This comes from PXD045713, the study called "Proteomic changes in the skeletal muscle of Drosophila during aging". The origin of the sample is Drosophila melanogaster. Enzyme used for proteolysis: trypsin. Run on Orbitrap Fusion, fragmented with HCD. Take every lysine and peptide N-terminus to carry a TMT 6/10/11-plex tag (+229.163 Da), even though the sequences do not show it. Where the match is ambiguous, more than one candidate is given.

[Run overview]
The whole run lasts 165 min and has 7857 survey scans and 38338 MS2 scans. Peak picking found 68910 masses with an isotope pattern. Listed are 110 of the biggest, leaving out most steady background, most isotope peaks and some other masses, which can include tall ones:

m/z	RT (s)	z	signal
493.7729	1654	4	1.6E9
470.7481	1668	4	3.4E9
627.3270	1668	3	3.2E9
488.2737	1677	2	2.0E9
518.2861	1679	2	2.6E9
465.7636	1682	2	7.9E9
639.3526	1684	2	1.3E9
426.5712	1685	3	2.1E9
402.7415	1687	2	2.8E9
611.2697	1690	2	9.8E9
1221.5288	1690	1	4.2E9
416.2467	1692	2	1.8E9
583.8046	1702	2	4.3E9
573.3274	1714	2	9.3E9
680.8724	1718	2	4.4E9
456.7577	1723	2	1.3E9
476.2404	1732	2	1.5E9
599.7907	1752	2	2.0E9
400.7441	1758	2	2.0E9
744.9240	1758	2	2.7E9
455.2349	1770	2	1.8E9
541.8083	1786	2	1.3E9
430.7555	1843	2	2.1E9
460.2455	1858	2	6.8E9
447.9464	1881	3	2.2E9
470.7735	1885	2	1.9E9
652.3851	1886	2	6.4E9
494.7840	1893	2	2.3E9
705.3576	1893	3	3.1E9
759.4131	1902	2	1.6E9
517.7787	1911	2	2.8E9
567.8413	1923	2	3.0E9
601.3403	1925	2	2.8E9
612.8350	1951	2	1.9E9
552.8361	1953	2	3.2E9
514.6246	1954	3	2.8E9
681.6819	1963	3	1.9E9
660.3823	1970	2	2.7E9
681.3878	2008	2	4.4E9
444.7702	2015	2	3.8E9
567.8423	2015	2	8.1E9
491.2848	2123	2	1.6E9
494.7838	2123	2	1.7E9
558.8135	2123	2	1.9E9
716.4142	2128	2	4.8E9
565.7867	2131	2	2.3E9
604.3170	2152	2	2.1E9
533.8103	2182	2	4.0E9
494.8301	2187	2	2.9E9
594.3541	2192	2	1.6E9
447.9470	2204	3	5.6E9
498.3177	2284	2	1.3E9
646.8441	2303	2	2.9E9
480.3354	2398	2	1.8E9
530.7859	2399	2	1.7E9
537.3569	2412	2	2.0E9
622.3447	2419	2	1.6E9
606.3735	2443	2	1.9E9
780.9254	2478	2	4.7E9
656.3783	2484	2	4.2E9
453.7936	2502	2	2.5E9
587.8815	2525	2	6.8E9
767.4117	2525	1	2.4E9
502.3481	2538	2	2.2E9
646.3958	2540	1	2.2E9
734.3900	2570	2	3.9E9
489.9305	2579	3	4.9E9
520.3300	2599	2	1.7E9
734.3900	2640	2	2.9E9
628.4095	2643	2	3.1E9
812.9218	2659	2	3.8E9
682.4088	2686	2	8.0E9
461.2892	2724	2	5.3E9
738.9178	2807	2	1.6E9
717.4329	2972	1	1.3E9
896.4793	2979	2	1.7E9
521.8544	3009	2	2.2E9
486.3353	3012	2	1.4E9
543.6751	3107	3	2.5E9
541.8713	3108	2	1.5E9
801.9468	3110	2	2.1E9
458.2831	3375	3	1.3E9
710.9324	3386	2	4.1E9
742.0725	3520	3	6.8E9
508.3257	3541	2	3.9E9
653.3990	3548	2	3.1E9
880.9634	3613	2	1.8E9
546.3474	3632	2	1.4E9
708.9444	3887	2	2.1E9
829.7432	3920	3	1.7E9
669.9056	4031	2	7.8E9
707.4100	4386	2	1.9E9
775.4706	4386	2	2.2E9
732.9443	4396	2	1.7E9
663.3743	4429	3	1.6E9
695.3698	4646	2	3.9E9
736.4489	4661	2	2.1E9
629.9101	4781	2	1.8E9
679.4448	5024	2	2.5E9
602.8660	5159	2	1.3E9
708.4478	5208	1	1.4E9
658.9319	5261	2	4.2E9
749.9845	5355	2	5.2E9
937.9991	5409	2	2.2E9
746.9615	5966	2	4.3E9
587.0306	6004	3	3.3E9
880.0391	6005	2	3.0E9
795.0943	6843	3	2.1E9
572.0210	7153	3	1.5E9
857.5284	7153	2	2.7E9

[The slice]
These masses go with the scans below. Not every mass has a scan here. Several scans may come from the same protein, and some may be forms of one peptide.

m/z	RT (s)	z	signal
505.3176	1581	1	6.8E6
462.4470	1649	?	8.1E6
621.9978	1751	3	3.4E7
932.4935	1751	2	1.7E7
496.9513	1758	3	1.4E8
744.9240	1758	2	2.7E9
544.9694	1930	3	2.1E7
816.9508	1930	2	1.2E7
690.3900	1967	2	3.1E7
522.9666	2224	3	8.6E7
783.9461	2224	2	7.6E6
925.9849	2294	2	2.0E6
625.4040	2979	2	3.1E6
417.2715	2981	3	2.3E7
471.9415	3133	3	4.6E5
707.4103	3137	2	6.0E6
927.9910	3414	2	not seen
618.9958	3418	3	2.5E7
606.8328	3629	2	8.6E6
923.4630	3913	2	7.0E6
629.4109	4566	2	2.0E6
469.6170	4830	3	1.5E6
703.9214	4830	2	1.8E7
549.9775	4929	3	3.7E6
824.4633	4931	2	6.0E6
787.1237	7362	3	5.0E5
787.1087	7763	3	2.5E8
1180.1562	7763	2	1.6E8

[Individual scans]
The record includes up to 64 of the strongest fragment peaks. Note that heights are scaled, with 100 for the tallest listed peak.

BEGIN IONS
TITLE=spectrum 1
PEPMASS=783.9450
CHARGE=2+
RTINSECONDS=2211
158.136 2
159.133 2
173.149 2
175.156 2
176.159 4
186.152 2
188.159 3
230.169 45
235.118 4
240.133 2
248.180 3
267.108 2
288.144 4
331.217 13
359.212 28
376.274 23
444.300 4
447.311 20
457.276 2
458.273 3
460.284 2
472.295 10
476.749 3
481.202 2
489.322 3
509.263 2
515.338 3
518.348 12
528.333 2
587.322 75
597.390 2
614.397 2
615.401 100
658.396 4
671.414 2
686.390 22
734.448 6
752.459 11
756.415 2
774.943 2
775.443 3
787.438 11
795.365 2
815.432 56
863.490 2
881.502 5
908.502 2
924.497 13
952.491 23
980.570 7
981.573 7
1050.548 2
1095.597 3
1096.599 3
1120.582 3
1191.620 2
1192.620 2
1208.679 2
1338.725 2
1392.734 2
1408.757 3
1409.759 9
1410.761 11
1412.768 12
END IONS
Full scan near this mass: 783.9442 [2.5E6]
What each peak is: 230.169 is tag ion | 235.118 is int(HP) | 240.133 is int(PAA) | 267.108 is int(EH) | 331.217 is a1+ | 359.212 is b1+ | 376.274 is y1+ | 444.300 is a2+ | 447.311 is y2+ | 472.295 is b2+ | 476.749 is b6++ | 481.202 is int(DVEH) | 518.348 is y3+ | 587.322 is b3+ | 597.390 is y4-H2O+ | 615.401 is y4+ | 658.396 is a4+ | 686.390 is b4+ | 752.459 is y5+ | 774.943 is parent-H2O++ | 775.443 is parent-H2O++ isotope | 787.438 is a5+ | 815.432 is b5+ | 863.490 is y6-H2O+ | 881.502 is y6+ | 924.497 is a6+ | 952.491 is b6+ | 980.570 is y7+ | 981.573 is y7+ isotope | 1095.597 is y8+ | 1096.599 is y8+ isotope | 1120.582 is b8+ | 1191.620 is b9+ | 1192.620 is b9+ isotope | 1208.679 is y9+
Likeliest peptide: ELDVEHPAAK, 99%

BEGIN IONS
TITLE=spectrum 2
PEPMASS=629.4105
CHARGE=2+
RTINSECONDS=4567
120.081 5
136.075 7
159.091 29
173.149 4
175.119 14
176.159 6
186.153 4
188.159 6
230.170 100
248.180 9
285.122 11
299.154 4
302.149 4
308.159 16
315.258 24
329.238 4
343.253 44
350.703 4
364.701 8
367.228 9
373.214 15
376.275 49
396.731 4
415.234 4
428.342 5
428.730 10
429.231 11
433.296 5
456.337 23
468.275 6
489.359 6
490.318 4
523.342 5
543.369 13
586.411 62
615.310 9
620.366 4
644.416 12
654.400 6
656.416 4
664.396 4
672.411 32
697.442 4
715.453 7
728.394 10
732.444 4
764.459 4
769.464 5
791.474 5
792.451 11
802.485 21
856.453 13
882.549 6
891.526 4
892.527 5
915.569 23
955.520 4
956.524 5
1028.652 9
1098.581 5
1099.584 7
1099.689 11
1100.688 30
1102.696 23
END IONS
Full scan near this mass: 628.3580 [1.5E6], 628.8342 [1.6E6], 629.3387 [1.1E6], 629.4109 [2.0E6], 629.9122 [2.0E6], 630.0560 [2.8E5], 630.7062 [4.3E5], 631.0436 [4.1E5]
What each peak is: 230.170 is tag ion | 315.258 is a1+ | 343.253 is b1+ | 376.275 is y1+ | 428.342 is a2+ | 456.337 is b2+ | 489.359 is y2+ | 543.369 is b3+ | 586.411 is y3+ | 644.416 is a4+ | 654.400 is b4-H2O+ | 672.411 is b4+ | 697.442 is y4-H2O+ | 715.453 is y4+ | 769.464 is b5+ | 802.485 is y5+ | 882.549 is b6+ | 915.569 is y6+
Likeliest peptide: LLSEPLK, 99%

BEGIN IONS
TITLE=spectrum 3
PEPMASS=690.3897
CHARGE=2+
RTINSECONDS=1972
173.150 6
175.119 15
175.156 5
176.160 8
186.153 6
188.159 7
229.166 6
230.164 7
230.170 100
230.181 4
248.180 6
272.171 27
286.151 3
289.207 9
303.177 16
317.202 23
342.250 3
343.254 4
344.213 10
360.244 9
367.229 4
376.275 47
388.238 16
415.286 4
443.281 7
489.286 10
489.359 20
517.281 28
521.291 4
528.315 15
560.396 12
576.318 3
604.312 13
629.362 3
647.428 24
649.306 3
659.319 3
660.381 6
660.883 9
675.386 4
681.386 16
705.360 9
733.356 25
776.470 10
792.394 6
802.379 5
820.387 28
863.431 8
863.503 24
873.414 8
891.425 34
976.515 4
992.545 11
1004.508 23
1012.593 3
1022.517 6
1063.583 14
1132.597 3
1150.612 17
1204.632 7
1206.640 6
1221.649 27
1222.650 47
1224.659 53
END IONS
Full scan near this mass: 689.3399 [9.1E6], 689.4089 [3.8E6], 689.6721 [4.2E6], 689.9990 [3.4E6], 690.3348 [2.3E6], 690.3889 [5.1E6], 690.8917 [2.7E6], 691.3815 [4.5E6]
What each peak is: 230.170 is tag ion | 289.207 is a1+ | 317.202 is b1+ | 360.244 is a2+ | 376.275 is y1+ | 388.238 is b2+ | 489.286 is a3+ | 489.359 is y2+ | 517.281 is b3+ | 560.396 is y3+ | 576.318 is a4+ | 604.312 is b4+ | 647.428 is y4+ | 681.386 is parent-H2O++ | 705.360 is a5+ | 733.356 is b5+ | 776.470 is y5+ | 792.394 is a6+ | 802.379 is b6-H2O+ | 820.387 is b6+ | 863.431 is a7+ | 863.503 is y6+ | 873.414 is b7-H2O+ | 891.425 is b7+ | 976.515 is a8+ | 992.545 is y7+ | 1004.508 is b8+ | 1063.583 is y8+
Likeliest peptide: SAESESALK, 99%

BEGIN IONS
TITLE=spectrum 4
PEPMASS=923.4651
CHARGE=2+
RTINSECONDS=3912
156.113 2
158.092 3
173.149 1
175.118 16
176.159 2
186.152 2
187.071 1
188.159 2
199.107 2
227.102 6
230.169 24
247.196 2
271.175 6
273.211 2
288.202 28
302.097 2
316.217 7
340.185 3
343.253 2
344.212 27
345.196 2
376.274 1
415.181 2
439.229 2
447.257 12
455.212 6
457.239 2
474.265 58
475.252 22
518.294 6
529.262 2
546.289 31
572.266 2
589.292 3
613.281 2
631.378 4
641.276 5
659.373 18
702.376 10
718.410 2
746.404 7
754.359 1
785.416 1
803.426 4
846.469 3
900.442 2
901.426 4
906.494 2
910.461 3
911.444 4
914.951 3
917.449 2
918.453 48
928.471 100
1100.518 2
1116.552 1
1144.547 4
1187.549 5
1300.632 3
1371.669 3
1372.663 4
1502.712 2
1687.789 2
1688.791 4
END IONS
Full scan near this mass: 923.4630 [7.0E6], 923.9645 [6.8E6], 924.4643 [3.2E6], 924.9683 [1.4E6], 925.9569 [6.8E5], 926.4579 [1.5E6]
What each peak is: 158.092 is y1-NH3+ | 175.118 is y1+ | 187.071 is int(GE) | 199.107 is int(PE-CO) | 227.102 is int(PE) | 230.169 is tag ion | 271.175 is y2-NH3+ | 288.202 is y2+ | 302.097 is int(DGE) | 316.217 is a1+ | 340.185 is int(PEL) | 344.212 is b1+ | 415.181 is int(ELDG) | 447.257 is a2+ | 455.212 is int(DPEL) | 457.239 is b2-H2O+ | 474.265 is y4+ | 475.252 is b2+ | 518.294 is a3+ | 529.262 is b3-NH3+ | 546.289 is b3+ | 572.266 is y5-NH3+ | 589.292 is y5+ | 631.378 is a4+ | 641.276 is int(PELDGE) | 659.373 is b4+ | 702.376 is y6+ | 718.410 is a5+ | 746.404 is b5+ | 785.416 is b6-H2O+ | 803.426 is b6+ | 900.442 is b7-H2O+ | 901.426 is b7-NH3+ | 910.461 is y8-H2O+ | 911.444 is y8-NH3+ | 914.951 is parent-NH3++ | 918.453 is b7+ | 928.471 is y8+ | 1100.518 is y10+ | 1116.552 is a9+ | 1144.547 is b9+ | 1187.549 is y11+ | 1300.632 is y12+ | 1371.669 is y13+ | 1372.663 is b11+ | 1502.712 is y14+
Likeliest peptide: NMALSGDPELDGEIR, 99%

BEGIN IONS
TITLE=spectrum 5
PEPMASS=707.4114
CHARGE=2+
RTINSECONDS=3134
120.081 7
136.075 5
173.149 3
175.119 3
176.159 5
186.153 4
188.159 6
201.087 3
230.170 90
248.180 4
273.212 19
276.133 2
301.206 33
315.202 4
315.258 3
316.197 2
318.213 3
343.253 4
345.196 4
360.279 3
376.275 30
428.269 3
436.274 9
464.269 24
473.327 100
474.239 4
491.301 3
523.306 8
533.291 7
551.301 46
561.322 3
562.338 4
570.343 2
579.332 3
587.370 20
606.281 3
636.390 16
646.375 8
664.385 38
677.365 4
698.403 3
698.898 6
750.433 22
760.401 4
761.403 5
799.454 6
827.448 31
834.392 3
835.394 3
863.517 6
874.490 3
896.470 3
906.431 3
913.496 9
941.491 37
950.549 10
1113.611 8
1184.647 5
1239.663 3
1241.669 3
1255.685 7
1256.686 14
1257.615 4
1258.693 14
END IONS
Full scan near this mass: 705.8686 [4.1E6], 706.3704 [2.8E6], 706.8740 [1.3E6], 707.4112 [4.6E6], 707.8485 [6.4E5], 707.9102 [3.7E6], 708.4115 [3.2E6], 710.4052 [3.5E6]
What each peak is: 136.075 is Imm-Y | 230.170 is tag ion | 273.212 is a1+ | 301.206 is b1+ | 376.275 is y1+ | 436.274 is a2+ | 464.269 is b2+ | 473.327 is y2+ | 523.306 is a3+ | 533.291 is b3-H2O+ | 551.301 is b3+ | 570.343 is y3-NH3+ | 587.370 is y3+ | 636.390 is a4+ | 646.375 is b4-H2O+ | 664.385 is b4+ | 698.403 is parent-H2O++ | 698.898 is parent-NH3++ | 750.433 is y4+ | 799.454 is a5+ | 827.448 is b5+ | 863.517 is y5+ | 913.496 is a6+ | 941.491 is b6+ | 950.549 is y6+ | 1113.611 is y7+
Likeliest peptide: AYSIYNPK, 99%

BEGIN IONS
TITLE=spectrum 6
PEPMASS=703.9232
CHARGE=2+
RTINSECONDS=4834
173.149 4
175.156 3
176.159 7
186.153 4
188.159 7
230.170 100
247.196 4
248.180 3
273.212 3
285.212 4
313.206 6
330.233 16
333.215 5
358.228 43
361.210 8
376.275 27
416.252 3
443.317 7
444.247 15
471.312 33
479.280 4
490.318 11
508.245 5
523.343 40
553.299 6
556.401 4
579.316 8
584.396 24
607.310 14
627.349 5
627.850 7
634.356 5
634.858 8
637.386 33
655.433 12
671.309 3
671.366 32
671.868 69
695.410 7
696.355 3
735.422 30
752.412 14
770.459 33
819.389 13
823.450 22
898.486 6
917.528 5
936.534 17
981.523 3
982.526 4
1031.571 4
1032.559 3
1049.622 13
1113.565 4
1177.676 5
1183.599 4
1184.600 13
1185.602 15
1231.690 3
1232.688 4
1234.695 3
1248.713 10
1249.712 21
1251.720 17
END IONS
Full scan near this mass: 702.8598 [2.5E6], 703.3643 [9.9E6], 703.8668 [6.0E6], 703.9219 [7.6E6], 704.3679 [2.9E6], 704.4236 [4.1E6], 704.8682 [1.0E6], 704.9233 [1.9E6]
What each peak is: 230.170 is tag ion | 330.233 is a1+ | 358.228 is b1+ | 376.275 is y1+ | 443.317 is a2+ | 471.312 is b2+ | 490.318 is y2+ | 556.401 is a3+ | 584.396 is b3+ | 637.386 is y3+ | 655.433 is b4+ | 695.410 is parent-NH3++ | 752.412 is y4+ | 770.459 is b5+ | 823.450 is y5+ | 917.528 is b6+ | 936.534 is y6+ | 1031.571 is b7+ | 1049.622 is y7+
Likeliest peptide: QLLADFNK, 99%

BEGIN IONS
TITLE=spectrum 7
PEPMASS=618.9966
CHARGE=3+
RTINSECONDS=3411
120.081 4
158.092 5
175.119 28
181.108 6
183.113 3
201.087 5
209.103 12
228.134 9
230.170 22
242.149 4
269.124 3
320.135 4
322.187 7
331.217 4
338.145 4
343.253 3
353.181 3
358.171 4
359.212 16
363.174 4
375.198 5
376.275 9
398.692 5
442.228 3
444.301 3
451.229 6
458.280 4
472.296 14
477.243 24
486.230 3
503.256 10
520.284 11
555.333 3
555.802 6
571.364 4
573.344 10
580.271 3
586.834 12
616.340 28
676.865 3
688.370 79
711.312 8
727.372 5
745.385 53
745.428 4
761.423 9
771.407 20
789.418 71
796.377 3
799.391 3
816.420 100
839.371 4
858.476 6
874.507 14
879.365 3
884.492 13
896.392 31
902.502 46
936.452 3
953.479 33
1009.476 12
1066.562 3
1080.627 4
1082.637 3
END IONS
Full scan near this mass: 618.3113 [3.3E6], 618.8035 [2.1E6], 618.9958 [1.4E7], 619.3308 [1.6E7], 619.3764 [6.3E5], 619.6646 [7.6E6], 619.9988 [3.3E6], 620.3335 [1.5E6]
What each peak is: 158.092 is y1-NH3+ | 175.119 is y1+ | 181.108 is int(HA-CO) | 201.087 is int(AE) | 209.103 is int(HA) | 230.170 is tag ion | 242.149 is int(LQ) | 320.135 is int(HAE-H2O) | 322.187 is int(LHA) | 331.217 is a1+ | 338.145 is int(HAE) | 358.171 is y3-NH3+ | 359.212 is b1+ | 375.198 is y3+ | 442.228 is int(AELQ) | 444.301 is a2+ | 451.229 is int(LHAE) | 472.296 is b2+ | 477.243 is y8++ | 486.230 is y4-NH3+ | 503.256 is y4+ | 520.284 is b7++ | 555.333 is b3-H2O+ | 555.802 is b8++ | 573.344 is b3+ | 616.340 is y5+ | 676.865 is b10++ | 688.370 is b4+ | 727.372 is y6-H2O+ | 745.385 is y6+ | 761.423 is a5+ | 771.407 is b5-H2O+ | 789.418 is b5+ | 799.391 is y7-NH3+ | 816.420 is y7+ | 874.507 is a6+ | 884.492 is b6-H2O+ | 902.502 is b6+ | 936.452 is y8-NH3+ | 953.479 is y8+ | 1066.562 is y9+
Likeliest peptide: EITDTLHAELQAER, 99%

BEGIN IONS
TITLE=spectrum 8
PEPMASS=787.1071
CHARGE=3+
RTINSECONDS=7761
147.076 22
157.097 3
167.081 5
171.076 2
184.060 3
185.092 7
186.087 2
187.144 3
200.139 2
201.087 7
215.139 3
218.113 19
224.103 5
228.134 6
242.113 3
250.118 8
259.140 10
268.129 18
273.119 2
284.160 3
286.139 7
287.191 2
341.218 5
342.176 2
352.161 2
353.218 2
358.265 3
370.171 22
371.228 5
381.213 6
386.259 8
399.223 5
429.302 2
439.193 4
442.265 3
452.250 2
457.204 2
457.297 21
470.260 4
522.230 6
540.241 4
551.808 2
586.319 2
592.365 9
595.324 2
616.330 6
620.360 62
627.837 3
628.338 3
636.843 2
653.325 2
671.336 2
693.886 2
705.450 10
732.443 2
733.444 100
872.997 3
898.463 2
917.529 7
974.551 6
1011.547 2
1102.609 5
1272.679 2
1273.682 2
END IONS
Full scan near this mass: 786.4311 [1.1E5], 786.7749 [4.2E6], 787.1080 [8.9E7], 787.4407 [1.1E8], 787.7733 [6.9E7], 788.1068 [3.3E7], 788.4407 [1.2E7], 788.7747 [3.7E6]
What each peak is: 147.076 is y1+ | 157.097 is int(PS-CO) | 167.081 is int(PS-H2O) | 185.092 is int(PS) | 186.087 is int(GQ) | 187.144 is int(TL-CO) | 200.139 is int(LN-CO) | 201.087 is y2-NH3+ | 215.139 is int(TL) | 218.113 is y2+ | 224.103 is int(PSG-H2O) | 228.134 is int(LN) | 242.113 is int(PSG) | 268.129 is int(PST-H2O) | 273.119 is int(SGQ) | 286.139 is int(PST) | 287.191 is b1+ | 341.218 is int(LLN) | 358.265 is a2+ | 370.171 is int(PSGQ) | 386.259 is b2+ | 399.223 is int(LPST) | 429.302 is a3+ | 442.265 is int(TLLN) | 457.204 is int(PSGQS) | 457.297 is b3+ | 470.260 is int(PSTIA) | 592.365 is a4+ | 616.330 is y6+ | 620.360 is b4+ | 705.450 is a5+ | 733.444 is b5+ | 917.529 is b7+ | 974.551 is b8+ | 1102.609 is b9+ | 1272.679 is b11-H2O+ | 1273.682 is b11-H2O+ isotope
Likeliest peptide: GVAYLPSGQSTLLNLPSTIAQ, 99%

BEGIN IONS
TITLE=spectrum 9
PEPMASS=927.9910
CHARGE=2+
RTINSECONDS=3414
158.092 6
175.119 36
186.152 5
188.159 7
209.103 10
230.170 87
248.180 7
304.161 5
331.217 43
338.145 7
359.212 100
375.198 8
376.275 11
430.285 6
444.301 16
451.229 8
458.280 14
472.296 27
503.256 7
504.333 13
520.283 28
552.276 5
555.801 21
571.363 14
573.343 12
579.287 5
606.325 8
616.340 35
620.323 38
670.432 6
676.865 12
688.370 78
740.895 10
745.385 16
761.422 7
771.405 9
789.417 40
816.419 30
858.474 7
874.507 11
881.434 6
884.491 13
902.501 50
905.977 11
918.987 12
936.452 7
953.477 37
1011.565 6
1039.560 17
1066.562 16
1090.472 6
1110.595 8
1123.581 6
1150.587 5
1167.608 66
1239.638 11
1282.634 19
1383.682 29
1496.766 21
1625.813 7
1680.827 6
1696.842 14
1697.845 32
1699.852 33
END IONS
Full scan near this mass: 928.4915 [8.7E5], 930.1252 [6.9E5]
Same neutral mass as scan 7, in a different charge state and at about the same time. Shared peaks include scan 7's y1+, y3+, y4+, y5+, y6+, y7+, y8+ and y9+.
What each peak is: 158.092 is y1-NH3+ | 175.119 is y1+ | 209.103 is int(HA) | 230.170 is tag ion | 304.161 is y2+ | 331.217 is a1+ | 338.145 is int(HAE) | 359.212 is b1+ | 375.198 is y3+ | 444.301 is a2+ | 451.229 is int(LHAE) | 472.296 is b2+ | 503.256 is y4+ | 520.283 is b7++ | 555.801 is b8++ | 573.343 is b3+ | 616.340 is y5+ | 620.323 is b9++ | 676.865 is b10++ | 688.370 is b4+ | 740.895 is b11++ | 745.385 is y6+ | 761.422 is a5+ | 771.405 is b5-H2O+ | 789.417 is b5+ | 816.419 is y7+ | 874.507 is a6+ | 884.491 is b6-H2O+ | 902.501 is b6+ | 918.987 is parent-H2O++ | 936.452 is y8-NH3+ | 953.477 is y8+ | 1011.565 is a7+ | 1039.560 is b7+ | 1066.562 is y9+ | 1110.595 is b8+ | 1150.587 is y10-NH3+ | 1167.608 is y10+ | 1239.638 is b9+ | 1282.634 is y11+ | 1383.682 is y12+ | 1496.766 is y13+
Likeliest peptide: EITDTLHAELQAER, 99%

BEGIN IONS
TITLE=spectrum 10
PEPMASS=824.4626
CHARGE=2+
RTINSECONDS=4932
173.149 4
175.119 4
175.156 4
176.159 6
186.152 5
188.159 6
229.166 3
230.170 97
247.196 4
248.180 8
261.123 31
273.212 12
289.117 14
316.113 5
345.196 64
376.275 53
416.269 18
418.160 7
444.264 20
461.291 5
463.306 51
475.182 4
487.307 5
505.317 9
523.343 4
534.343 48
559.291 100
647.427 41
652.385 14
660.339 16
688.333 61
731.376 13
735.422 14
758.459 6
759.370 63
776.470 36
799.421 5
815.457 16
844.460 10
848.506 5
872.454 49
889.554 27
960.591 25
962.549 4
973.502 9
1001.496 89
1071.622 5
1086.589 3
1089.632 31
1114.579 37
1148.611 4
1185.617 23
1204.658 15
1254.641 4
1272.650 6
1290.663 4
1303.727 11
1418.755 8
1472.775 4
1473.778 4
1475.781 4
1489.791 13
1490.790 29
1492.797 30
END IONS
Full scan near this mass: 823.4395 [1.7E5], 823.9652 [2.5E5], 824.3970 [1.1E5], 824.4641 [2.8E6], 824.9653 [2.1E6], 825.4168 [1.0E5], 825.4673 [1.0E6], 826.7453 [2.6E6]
What each peak is: 230.170 is tag ion | 316.113 is int(DEA) | 345.196 is b1+ | 376.275 is y1+ | 416.269 is a2+ | 444.264 is b2+ | 463.306 is y2+ | 534.343 is y3+ | 559.291 is b3+ | 647.427 is y4+ | 660.339 is a4+ | 688.333 is b4+ | 731.376 is a5+ | 758.459 is y5-H2O+ | 759.370 is b5+ | 776.470 is y5+ | 815.457 is parent-H2O++ | 844.460 is a6+ | 872.454 is b6+ | 889.554 is y6+ | 960.591 is y7+ | 973.502 is a7+ | 1001.496 is b7+ | 1071.622 is y8-H2O+ | 1086.589 is a8+ | 1089.632 is y8+ | 1114.579 is b8+ | 1185.617 is b9+ | 1204.658 is y9+ | 1254.641 is b10-H2O+ | 1272.650 is b10+ | 1303.727 is y10+
Likeliest peptide: DVDEALELASK, 99%

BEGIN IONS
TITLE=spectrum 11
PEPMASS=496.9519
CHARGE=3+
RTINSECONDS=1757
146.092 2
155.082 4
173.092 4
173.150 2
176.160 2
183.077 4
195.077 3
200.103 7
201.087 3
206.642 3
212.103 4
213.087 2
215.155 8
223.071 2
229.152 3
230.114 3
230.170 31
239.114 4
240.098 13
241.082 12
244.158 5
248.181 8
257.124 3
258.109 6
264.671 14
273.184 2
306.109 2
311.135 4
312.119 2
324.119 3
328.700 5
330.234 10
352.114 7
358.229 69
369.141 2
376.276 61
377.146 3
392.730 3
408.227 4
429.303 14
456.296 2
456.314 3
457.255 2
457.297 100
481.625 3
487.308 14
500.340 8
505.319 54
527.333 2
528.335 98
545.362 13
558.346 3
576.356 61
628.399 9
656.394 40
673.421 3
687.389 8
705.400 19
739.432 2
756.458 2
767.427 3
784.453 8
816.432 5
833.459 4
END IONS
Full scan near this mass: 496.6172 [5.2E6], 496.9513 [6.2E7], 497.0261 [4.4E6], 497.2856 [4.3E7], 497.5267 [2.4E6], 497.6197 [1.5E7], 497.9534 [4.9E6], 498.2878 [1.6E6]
What each peak is: 173.092 is int(EA-CO) | 183.077 is int(EA-H2O) | 200.103 is int(AQ) | 201.087 is int(EA) | 230.114 is int(QE-CO) | 230.170 is tag ion | 240.098 is int(QE-H2O) | 244.158 is y2-H2O++ | 257.124 is int(QQ) | 258.109 is int(QE) | 330.234 is a1+ | 358.229 is b1+ | 376.276 is y1+ | 408.227 is y5-H2O++ | 429.303 is a2+ | 457.297 is b2+ | 487.308 is y2-H2O+ | 500.340 is a3+ | 505.319 is y2+ | 528.335 is b3+ | 558.346 is y3-H2O+ | 576.356 is y3+ | 628.399 is a4+ | 656.394 is b4+ | 687.389 is y4-H2O+ | 705.400 is y4+ | 756.458 is a5+ | 767.427 is b5-NH3+ | 784.453 is b5+ | 816.432 is y5-NH3+ | 833.459 is y5+
Likeliest peptide: QVAQQEAEK, 99%

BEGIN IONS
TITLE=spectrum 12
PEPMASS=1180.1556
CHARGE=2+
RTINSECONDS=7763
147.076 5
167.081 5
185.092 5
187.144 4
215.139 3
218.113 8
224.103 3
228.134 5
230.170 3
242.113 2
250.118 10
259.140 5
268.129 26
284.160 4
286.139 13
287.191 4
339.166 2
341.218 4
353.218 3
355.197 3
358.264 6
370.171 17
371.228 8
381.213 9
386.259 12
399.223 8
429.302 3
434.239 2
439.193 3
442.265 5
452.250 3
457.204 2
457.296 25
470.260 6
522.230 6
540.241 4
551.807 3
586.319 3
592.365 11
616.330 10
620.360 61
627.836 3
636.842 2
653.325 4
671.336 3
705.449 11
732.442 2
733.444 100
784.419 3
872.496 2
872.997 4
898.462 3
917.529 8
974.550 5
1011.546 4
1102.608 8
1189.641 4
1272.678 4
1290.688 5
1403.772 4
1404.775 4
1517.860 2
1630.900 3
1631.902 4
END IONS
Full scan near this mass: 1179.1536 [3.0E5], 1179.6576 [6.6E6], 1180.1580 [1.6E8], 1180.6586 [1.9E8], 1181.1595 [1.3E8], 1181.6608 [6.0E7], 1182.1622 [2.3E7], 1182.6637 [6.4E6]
The same neutral mass as scan 8, in a different charge state and at about the same time. The peaks in common include scan 8's b4+, b5+, b7+, b8+, b9+, y1+, y2+ and y6+.
What each peak is: 147.076 is y1+ | 167.081 is int(PS-H2O) | 185.092 is int(PS) | 187.144 is int(TL-CO) | 215.139 is int(TL) | 218.113 is y2+ | 224.103 is int(PSG-H2O) | 228.134 is int(LN) | 230.170 is tag ion | 242.113 is int(PSG) | 268.129 is int(PST-H2O) | 286.139 is int(PST) | 287.191 is b1+ | 341.218 is int(LLN) | 355.197 is int(LPSG) | 358.264 is a2+ | 370.171 is int(PSGQ) | 386.259 is b2+ | 399.223 is int(LPST) | 429.302 is a3+ | 442.265 is int(TLLN) | 457.204 is int(PSGQS) | 457.296 is b3+ | 470.260 is int(PSTIA) | 592.365 is a4+ | 616.330 is y6+ | 620.360 is b4+ | 705.449 is a5+ | 733.444 is b5+ | 917.529 is b7+ | 974.550 is b8+ | 1102.608 is b9+ | 1189.641 is b10+ | 1272.678 is b11-H2O+ | 1290.688 is b11+ | 1403.772 is b12+ | 1404.775 is b12+ isotope | 1630.900 is b14+ | 1631.902 is b14+ isotope
Likeliest peptide: GVAYLPSGQSTLLNLPSTIAQ, 99%

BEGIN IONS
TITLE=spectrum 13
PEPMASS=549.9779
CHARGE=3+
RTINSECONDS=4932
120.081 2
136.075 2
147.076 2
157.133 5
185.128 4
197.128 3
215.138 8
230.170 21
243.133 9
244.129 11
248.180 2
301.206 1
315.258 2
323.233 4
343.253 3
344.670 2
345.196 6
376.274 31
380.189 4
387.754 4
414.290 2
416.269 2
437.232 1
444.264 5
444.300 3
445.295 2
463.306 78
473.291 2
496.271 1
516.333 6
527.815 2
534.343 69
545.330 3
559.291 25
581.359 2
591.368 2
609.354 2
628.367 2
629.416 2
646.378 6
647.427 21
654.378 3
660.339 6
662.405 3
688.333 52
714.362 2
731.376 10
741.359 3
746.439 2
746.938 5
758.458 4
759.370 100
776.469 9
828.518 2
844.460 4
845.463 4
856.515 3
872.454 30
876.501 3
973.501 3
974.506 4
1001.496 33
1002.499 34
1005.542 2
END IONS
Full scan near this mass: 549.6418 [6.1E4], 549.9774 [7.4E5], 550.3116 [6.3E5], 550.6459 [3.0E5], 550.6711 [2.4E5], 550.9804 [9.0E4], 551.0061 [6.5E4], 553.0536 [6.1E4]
Same neutral mass as scan 10, at another charge and at about the same time. Shared peaks include scan 10's b5+, b6+, b7+, y1+, y2+, y3+, y4+ and y5+.
What each peak is: 157.133 is int(AL-CO) | 185.128 is int(AL) | 215.138 is int(LE-CO) | 230.170 is tag ion | 243.133 is int(LE) | 345.196 is b1+ | 376.274 is y1+ | 416.269 is a2+ | 444.264 is b2+ | 445.295 is y2-H2O+ | 463.306 is y2+ | 516.333 is y3-H2O+ | 534.343 is y3+ | 559.291 is b3+ | 629.416 is y4-H2O+ | 647.427 is y4+ | 660.339 is a4+ | 688.333 is b4+ | 731.376 is a5+ | 741.359 is b5-H2O+ | 758.458 is y5-H2O+ | 759.370 is b5+ | 776.469 is y5+ | 844.460 is a6+ | 845.463 is a6+ isotope | 872.454 is b6+ | 973.501 is a7+ | 974.506 is a7+ isotope | 1001.496 is b7+ | 1002.499 is b7+ isotope
Likeliest peptide: DVDEALELASK, 99%

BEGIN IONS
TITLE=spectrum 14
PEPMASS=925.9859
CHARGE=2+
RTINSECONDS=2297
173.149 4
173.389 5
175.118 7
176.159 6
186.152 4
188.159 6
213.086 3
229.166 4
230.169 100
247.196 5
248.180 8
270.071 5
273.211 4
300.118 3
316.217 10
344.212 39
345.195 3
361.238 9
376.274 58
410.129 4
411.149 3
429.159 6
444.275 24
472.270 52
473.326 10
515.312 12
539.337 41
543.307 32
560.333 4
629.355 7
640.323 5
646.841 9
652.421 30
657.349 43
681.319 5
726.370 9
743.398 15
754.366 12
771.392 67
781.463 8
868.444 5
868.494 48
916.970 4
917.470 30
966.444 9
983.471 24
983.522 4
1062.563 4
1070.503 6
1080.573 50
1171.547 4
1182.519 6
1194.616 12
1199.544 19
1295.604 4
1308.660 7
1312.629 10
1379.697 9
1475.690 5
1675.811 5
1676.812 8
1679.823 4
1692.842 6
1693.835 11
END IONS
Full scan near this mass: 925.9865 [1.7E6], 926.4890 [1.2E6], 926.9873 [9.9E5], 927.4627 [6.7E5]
What each peak is: 213.086 is int(PD) | 230.169 is tag ion | 300.118 is int(PDS) | 316.217 is a1+ | 344.212 is b1+ | 376.274 is y1+ | 429.159 is int(PDSE) | 444.275 is a2+ | 472.270 is b2+ | 515.312 is a3+ | 539.337 is y2+ | 543.307 is b3+ | 629.355 is a4+ | 640.323 is b4-NH3+ | 652.421 is y3+ | 657.349 is b4+ | 743.398 is a5+ | 754.366 is b5-NH3+ | 771.392 is b5+ | 781.463 is y4+ | 868.444 is b6+ | 868.494 is y5+ | 916.970 is parent-H2O++ | 917.470 is parent-NH3++ | 966.444 is b7-NH3+ | 983.471 is b7+ | 983.522 is y6+ | 1062.563 is y7-H2O+ | 1070.503 is b8+ | 1080.573 is y7+ | 1171.547 is a9+ | 1182.519 is b9-NH3+ | 1194.616 is y8+ | 1199.544 is b9+ | 1295.604 is b10-NH3+ | 1308.660 is y9+ | 1312.629 is b10+ | 1379.697 is y10+ | 1475.690 is b11+
Likeliest peptide: NQANNPDSELYK, 99%

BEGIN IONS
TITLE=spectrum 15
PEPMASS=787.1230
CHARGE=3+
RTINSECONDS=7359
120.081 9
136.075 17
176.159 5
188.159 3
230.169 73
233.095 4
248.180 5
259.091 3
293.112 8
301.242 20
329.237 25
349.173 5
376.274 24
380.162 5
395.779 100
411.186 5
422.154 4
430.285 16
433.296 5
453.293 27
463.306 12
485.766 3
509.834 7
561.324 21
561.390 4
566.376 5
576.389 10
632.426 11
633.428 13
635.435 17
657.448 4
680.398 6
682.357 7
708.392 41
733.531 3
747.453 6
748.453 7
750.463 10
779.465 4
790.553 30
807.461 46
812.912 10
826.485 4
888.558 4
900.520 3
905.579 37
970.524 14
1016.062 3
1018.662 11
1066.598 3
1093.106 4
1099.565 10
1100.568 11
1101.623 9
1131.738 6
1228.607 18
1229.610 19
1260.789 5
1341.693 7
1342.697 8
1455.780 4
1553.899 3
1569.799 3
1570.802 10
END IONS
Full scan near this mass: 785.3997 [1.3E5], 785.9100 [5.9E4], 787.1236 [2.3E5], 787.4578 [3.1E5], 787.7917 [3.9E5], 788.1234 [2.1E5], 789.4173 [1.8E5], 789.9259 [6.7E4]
What each peak is: 120.081 is Imm-F | 136.075 is Imm-Y | 230.169 is tag ion | 233.095 is int(TM) | 259.091 is int(EE) | 293.112 is int(YE) | 301.242 is a1+ | 329.237 is b1+ | 376.274 is y1+ | 380.162 is int(TMF) | 395.779 is y3++ | 422.154 is int(YEE) | 430.285 is b2+ | 453.293 is y4++ | 509.834 is y5++ | 561.324 is b3+ | 566.376 is y6++ | 680.398 is a4+ | 708.392 is b4+ | 733.531 is y2+ | 779.465 is a5+ | 790.553 is y3+ | 807.461 is b5+ | 826.485 is y10++ | 888.558 is y4-NH3+ | 905.579 is y4+ | 970.524 is b6+ | 1016.062 is y13++ | 1018.662 is y5+ | 1099.565 is b7+ | 1100.568 is b7+ isotope | 1131.738 is y6+ | 1228.607 is b8+ | 1229.610 is b8+ isotope | 1260.789 is y7+ | 1341.693 is b9+ | 1342.697 is b9+ isotope | 1569.799 is b11+
Likeliest peptide: VTMFVYEELIDGKK, 99%

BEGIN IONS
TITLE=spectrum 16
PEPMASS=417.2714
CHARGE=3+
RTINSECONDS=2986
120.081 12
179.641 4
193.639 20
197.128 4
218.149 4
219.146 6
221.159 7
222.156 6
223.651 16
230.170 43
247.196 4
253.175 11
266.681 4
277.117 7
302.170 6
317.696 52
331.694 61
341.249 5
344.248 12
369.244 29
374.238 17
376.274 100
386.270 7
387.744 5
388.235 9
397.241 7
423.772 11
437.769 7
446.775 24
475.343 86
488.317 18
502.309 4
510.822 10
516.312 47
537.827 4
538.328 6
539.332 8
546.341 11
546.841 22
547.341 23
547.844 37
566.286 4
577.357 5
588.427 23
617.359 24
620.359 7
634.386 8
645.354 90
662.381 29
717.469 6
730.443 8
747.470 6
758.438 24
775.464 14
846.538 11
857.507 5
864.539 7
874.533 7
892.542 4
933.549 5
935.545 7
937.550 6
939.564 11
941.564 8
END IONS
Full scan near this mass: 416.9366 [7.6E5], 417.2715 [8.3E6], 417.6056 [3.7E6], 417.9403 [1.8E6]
What each peak is: 120.081 is Imm-F | 230.170 is tag ion | 376.274 is y1+ | 423.772 is y5-H2O++ | 475.343 is y2+ | 588.427 is y3+ | 717.469 is y4+ | 864.539 is y5+
Likeliest peptide: VGFELVK, 90%

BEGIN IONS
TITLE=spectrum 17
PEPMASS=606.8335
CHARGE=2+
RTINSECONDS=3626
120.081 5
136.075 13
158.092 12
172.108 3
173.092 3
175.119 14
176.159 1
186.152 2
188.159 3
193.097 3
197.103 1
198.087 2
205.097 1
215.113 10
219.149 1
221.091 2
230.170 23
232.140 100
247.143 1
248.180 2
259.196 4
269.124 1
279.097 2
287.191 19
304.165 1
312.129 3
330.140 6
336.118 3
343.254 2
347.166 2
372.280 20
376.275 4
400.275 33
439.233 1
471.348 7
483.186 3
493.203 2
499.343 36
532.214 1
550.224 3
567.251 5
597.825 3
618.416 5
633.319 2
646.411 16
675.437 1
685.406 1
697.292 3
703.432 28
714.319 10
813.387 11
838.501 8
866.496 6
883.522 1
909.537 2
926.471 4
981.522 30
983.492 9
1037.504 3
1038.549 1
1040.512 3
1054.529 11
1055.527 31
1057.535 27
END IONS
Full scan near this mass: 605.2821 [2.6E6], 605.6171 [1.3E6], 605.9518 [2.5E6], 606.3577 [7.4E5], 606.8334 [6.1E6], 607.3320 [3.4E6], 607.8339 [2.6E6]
What each peak is: 120.081 is Imm-F | 136.075 is Imm-Y | 158.092 is y1-NH3+ | 175.119 is y1+ | 193.097 is int(GY-CO) | 205.097 is int(FG) | 215.113 is y2-NH3+ | 219.149 is int(VF-CO) | 221.091 is int(GY) | 230.170 is tag ion | 232.140 is y2+ | 247.143 is int(VF) | 259.196 is a1+ | 279.097 is int(YD) | 287.191 is b1+ | 304.165 is int(VFG) | 330.140 is y3-NH3+ | 336.118 is int(GYD) | 347.166 is y3+ | 372.280 is a2+ | 400.275 is b2+ | 471.348 is a3+ | 483.186 is int(FGYD) | 493.203 is y4-NH3+ | 499.343 is b3+ | 550.224 is y5-NH3+ | 567.251 is y5+ | 597.825 is parent-H2O++ | 618.416 is a4+ | 646.411 is b4+ | 675.437 is a5+ | 697.292 is y6-NH3+ | 703.432 is b5+ | 714.319 is y6+ | 813.387 is y7+ | 838.501 is a6+ | 866.496 is b6+ | 926.471 is y8+ | 981.522 is b7+ | 1038.549 is b8+
Likeliest peptide: GIVFGYDGR, 99%

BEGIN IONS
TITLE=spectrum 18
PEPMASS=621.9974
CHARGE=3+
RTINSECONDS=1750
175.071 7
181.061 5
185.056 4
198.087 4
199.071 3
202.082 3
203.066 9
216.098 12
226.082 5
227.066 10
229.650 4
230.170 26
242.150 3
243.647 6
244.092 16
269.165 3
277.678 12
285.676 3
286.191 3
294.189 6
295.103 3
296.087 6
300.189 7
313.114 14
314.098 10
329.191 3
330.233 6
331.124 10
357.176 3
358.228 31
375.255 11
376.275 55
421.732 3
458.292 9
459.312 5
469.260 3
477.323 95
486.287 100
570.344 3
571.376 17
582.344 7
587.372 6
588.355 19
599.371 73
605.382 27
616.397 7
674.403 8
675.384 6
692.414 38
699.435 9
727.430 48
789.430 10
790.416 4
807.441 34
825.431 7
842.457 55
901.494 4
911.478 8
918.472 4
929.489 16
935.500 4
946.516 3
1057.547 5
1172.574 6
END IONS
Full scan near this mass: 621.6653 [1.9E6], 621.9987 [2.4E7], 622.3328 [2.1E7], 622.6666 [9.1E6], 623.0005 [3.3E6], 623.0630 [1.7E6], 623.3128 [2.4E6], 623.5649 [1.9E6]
What each peak is: 175.071 is int(DS-CO) | 185.056 is int(DS-H2O) | 198.087 is int(SQ-H2O) | 203.066 is int(DS) | 216.098 is int(SQ) | 230.170 is tag ion | 242.150 is int(QL) | 244.092 is int(QD) | 294.189 is y3-H2O++ | 313.114 is int(QDS-H2O) | 330.233 is a1+ | 331.124 is int(QDS) | 357.176 is int(LQD) | 358.228 is b1+ | 376.275 is y1+ | 458.292 is a2+ | 459.312 is y2-H2O+ | 469.260 is b2-NH3+ | 477.323 is y2+ | 486.287 is b2+ | 571.376 is a3+ | 582.344 is b3-NH3+ | 587.372 is y3-H2O+ | 588.355 is y3-NH3+ | 599.371 is b3+ | 605.382 is y3+ | 674.403 is y4-H2O+ | 675.384 is y4-NH3+ | 692.414 is y4+ | 699.435 is a4+ | 727.430 is b4+ | 789.430 is y5-H2O+ | 790.416 is y5-NH3+ | 807.441 is y5+ | 825.431 is b5-NH3+ | 842.457 is b5+ | 901.494 is a6+ | 911.478 is b6-H2O+ | 918.472 is y6-NH3+ | 929.489 is b6+ | 935.500 is y6+ | 1057.547 is b7+ | 1172.574 is b8+
Likeliest peptide: QQLQDSQDSQTK, 99%

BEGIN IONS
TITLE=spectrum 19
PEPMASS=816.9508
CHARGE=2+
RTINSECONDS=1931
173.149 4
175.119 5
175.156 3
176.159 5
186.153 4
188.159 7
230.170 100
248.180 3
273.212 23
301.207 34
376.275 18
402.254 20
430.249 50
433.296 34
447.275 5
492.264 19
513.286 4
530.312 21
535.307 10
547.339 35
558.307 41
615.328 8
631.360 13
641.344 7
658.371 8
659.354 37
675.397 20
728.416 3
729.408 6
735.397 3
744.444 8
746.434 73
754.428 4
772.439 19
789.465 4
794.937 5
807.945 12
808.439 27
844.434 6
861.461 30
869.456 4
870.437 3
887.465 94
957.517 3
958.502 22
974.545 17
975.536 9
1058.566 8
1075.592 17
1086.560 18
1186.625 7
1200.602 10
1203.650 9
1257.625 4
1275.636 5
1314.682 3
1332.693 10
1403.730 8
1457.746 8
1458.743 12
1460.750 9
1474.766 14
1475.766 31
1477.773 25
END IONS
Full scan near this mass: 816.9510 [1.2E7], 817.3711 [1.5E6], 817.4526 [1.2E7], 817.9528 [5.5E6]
What each peak is: 230.170 is tag ion | 273.212 is a1+ | 301.207 is b1+ | 376.275 is y1+ | 402.254 is a2+ | 430.249 is b2+ | 433.296 is y2+ | 530.312 is a3+ | 547.339 is y3+ | 558.307 is b3+ | 631.360 is a4+ | 641.344 is b4-H2O+ | 658.371 is y4-NH3+ | 659.354 is b4+ | 675.397 is y4+ | 729.408 is y5-NH3+ | 744.444 is a5+ | 746.434 is y5+ | 754.428 is b5-H2O+ | 772.439 is b5+ | 807.945 is parent-H2O++ | 808.439 is parent-NH3++ | 844.434 is y6-NH3+ | 861.461 is y6+ | 869.456 is b6-H2O+ | 870.437 is b6-NH3+ | 887.465 is b6+ | 957.517 is y7-NH3+ | 958.502 is b7+ | 974.545 is y7+ | 1058.566 is y8-NH3+ | 1075.592 is y8+ | 1086.560 is b8+ | 1186.625 is y9-NH3+ | 1200.602 is b9+ | 1203.650 is y9+ | 1257.625 is b10+ | 1314.682 is y10-H2O+ | 1332.693 is y10+
Likeliest peptide: AEQTLDAQNGK, 99%

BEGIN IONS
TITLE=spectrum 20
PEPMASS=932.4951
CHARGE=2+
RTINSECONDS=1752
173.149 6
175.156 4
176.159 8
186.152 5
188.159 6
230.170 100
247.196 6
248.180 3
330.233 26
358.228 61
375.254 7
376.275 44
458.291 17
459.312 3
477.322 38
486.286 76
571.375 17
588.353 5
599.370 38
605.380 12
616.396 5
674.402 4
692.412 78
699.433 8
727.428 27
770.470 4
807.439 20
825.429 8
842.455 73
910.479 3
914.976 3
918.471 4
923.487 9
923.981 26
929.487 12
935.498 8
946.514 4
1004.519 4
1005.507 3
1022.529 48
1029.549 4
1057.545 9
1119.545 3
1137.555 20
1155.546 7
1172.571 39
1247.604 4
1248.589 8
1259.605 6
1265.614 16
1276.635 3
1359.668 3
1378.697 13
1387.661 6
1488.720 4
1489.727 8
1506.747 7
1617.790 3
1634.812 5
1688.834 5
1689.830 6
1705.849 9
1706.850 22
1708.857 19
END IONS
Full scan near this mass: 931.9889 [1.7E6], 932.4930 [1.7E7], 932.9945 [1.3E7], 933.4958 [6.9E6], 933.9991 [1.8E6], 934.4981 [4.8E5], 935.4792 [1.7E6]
The same neutral mass as scan 18, in a different charge state and at about the same time. The peaks in common include scan 18's b7+, b8+, y1+, y2+, y3+, y4+, y5+ and y6+.
What each peak is: 230.170 is tag ion | 330.233 is a1+ | 358.228 is b1+ | 376.275 is y1+ | 458.291 is a2+ | 459.312 is y2-H2O+ | 477.322 is y2+ | 486.286 is b2+ | 571.375 is a3+ | 588.353 is y3-NH3+ | 599.370 is b3+ | 605.380 is y3+ | 674.402 is y4-H2O+ | 692.412 is y4+ | 699.433 is a4+ | 727.428 is b4+ | 807.439 is y5+ | 825.429 is b5-NH3+ | 842.455 is b5+ | 918.471 is y6-NH3+ | 923.487 is parent-H2O++ | 923.981 is parent-NH3++ | 929.487 is b6+ | 935.498 is y6+ | 1004.519 is y7-H2O+ | 1005.507 is y7-NH3+ | 1022.529 is y7+ | 1029.549 is a7+ | 1057.545 is b7+ | 1119.545 is y8-H2O+ | 1137.555 is y8+ | 1155.546 is b8-NH3+ | 1172.571 is b8+ | 1247.604 is y9-H2O+ | 1248.589 is y9-NH3+ | 1259.605 is b9+ | 1265.614 is y9+ | 1359.668 is a10+ | 1378.697 is y10+ | 1387.661 is b10+ | 1488.720 is b11+ | 1489.727 is y11-NH3+ | 1506.747 is y11+
Likeliest peptide: QQLQDSQDSQTK, 99%

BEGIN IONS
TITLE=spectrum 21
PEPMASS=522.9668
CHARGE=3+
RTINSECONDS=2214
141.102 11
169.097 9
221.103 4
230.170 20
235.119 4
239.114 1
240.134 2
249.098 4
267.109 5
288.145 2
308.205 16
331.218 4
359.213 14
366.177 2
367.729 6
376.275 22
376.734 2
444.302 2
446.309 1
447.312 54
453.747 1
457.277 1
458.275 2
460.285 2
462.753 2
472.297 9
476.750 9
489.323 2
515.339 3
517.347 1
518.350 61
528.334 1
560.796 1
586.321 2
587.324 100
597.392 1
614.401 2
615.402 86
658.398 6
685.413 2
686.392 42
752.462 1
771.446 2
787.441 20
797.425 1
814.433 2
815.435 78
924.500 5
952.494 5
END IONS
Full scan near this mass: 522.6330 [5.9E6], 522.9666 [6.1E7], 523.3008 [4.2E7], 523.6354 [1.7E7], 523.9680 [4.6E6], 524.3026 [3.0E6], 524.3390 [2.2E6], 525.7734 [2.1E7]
Same neutral mass as scan 1, in a different charge state and at about the same time. Recurring here: that scan's b5+, b6+, b6++, y1+, y2+, y3+, y4+ and y5+.
What each peak is: 141.102 is int(PA-CO) | 169.097 is int(PA) | 230.170 is tag ion | 235.119 is int(HP) | 239.114 is int(EH-CO) | 240.134 is int(PAA) | 249.098 is int(EH-H2O) | 267.109 is int(EH) | 308.205 is y4++ | 331.218 is a1+ | 359.213 is b1+ | 366.177 is int(VEH) | 376.275 is y1+ | 376.734 is y5++ | 444.302 is a2+ | 447.312 is y2+ | 472.297 is b2+ | 476.750 is b6++ | 518.350 is y3+ | 560.796 is b8++ | 587.324 is b3+ | 597.392 is y4-H2O+ | 615.402 is y4+ | 658.398 is a4+ | 686.392 is b4+ | 752.462 is y5+ | 787.441 is a5+ | 797.425 is b5-H2O+ | 815.435 is b5+ | 924.500 is a6+ | 952.494 is b6+
Likeliest peptide: ELDVEHPAAK, 99%

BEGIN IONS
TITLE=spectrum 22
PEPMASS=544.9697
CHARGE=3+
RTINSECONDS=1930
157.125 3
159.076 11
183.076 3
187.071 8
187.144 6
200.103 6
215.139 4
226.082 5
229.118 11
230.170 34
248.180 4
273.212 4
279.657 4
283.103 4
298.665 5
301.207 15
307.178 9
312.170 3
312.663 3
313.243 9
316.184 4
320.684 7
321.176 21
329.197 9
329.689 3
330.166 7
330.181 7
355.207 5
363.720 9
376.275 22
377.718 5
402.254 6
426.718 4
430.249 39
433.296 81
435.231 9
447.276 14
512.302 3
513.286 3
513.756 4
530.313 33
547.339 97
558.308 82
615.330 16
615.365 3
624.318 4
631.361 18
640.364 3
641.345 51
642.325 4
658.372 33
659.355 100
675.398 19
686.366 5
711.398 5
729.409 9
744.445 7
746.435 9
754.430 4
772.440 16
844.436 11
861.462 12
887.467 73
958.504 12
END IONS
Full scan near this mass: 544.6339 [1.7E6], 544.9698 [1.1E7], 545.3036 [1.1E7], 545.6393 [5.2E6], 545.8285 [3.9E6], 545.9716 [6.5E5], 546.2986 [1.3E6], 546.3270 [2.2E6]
The same neutral mass as scan 19, in a different charge state and at about the same time. The peaks in common include that scan's b6+, b7+, y1+, y2+, y3+, y4+, y5+ and y6+.
What each peak is: 159.076 is int(DA-CO) | 187.071 is int(DA) | 187.144 is int(TL-CO) | 200.103 is int(AQ) | 215.139 is int(TL) | 229.118 is int(LD) | 230.170 is tag ion | 273.212 is a1+ | 301.207 is b1+ | 329.689 is y4-NH3++ | 330.166 is int(TLD) | 376.275 is y1+ | 402.254 is a2+ | 430.249 is b2+ | 433.296 is y2+ | 530.313 is a3+ | 547.339 is y3+ | 558.308 is b3+ | 631.361 is a4+ | 641.345 is b4-H2O+ | 642.325 is b4-NH3+ | 658.372 is y4-NH3+ | 659.355 is b4+ | 675.398 is y4+ | 729.409 is y5-NH3+ | 744.445 is a5+ | 746.435 is y5+ | 754.430 is b5-H2O+ | 772.440 is b5+ | 844.436 is y6-NH3+ | 861.462 is y6+ | 887.467 is b6+ | 958.504 is b7+
Likeliest peptide: AEQTLDAQNGK, 99%

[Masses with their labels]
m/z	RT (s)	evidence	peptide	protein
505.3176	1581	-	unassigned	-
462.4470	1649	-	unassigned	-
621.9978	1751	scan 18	QQLQDSQDSQTK	CLIP-190
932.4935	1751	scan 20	QQLQDSQDSQTK	CLIP-190
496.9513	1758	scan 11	QVAQQEAEK	Phb1
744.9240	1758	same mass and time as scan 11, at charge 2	QVAQQEAEK	Phb1
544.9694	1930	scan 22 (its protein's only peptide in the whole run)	AEQTLDAQNGK	Ski8 (rests on one peptide)
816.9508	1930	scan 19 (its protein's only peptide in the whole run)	AEQTLDAQNGK	Ski8 (rests on one peptide)
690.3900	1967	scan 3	SAESESALK	CLIP-190
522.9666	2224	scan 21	ELDVEHPAAK	CCT8
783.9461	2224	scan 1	ELDVEHPAAK	CCT8
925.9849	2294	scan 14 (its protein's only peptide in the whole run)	NQANNPDSELYK	CycH-RA (rests on one peptide)
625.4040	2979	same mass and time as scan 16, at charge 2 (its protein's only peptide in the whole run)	VGFELVK	Nepl17 (rests on one peptide)
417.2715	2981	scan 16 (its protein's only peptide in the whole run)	VGFELVK	Nepl17 (rests on one peptide)
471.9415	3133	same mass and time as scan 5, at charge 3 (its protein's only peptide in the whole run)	AYSIYNPK	wkd (rests on one peptide)
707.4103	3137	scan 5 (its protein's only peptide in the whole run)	AYSIYNPK	wkd (rests on one peptide)
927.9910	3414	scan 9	EITDTLHAELQAER	CLIP-190
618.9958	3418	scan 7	EITDTLHAELQAER	CLIP-190
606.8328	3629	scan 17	GIVFGYDGR	Pgm2a
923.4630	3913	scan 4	NMALSGDPELDGEIR	Pgm2a
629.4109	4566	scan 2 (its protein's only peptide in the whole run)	LLSEPLK	htk (rests on one peptide)
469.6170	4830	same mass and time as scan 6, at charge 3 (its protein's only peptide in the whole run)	QLLADFNK	AIMP3 (rests on one peptide)
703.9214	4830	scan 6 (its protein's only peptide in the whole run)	QLLADFNK	AIMP3 (rests on one peptide)
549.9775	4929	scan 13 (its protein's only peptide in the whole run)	DVDEALELASK	Deoxyribonuclease TATDN1 (C9QP59) (rests on one peptide)
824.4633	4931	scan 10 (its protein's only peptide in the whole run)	DVDEALELASK	Deoxyribonuclease TATDN1 (C9QP59) (rests on one peptide)
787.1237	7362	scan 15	VTMFVYEELIDGKK	Gpdh1
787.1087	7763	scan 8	GVAYLPSGQSTLLNLPSTIAQ	Phb1
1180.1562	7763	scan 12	GVAYLPSGQSTLLNLPSTIAQ	Phb1

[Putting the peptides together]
- Scans 3, 7, 9, 18 and 20: 3 peptides of Restin homolog (CLIP-190, Q9VJE5). These scans cover residues 824-832, 970-983 and 1030-1041 of its 1690 residues.
- Scans 4 and 17: 2 peptides of AT28824p (Pgm2a, Q86NU8). These scans cover residues 33-47 and 130-138 of its 642 residues.
- Scans 8, 11 and 12: 2 peptides of Prohibitin 1 (Phb1, P24156). These scans cover residues 187-195 and 256-276 of its 276 residues.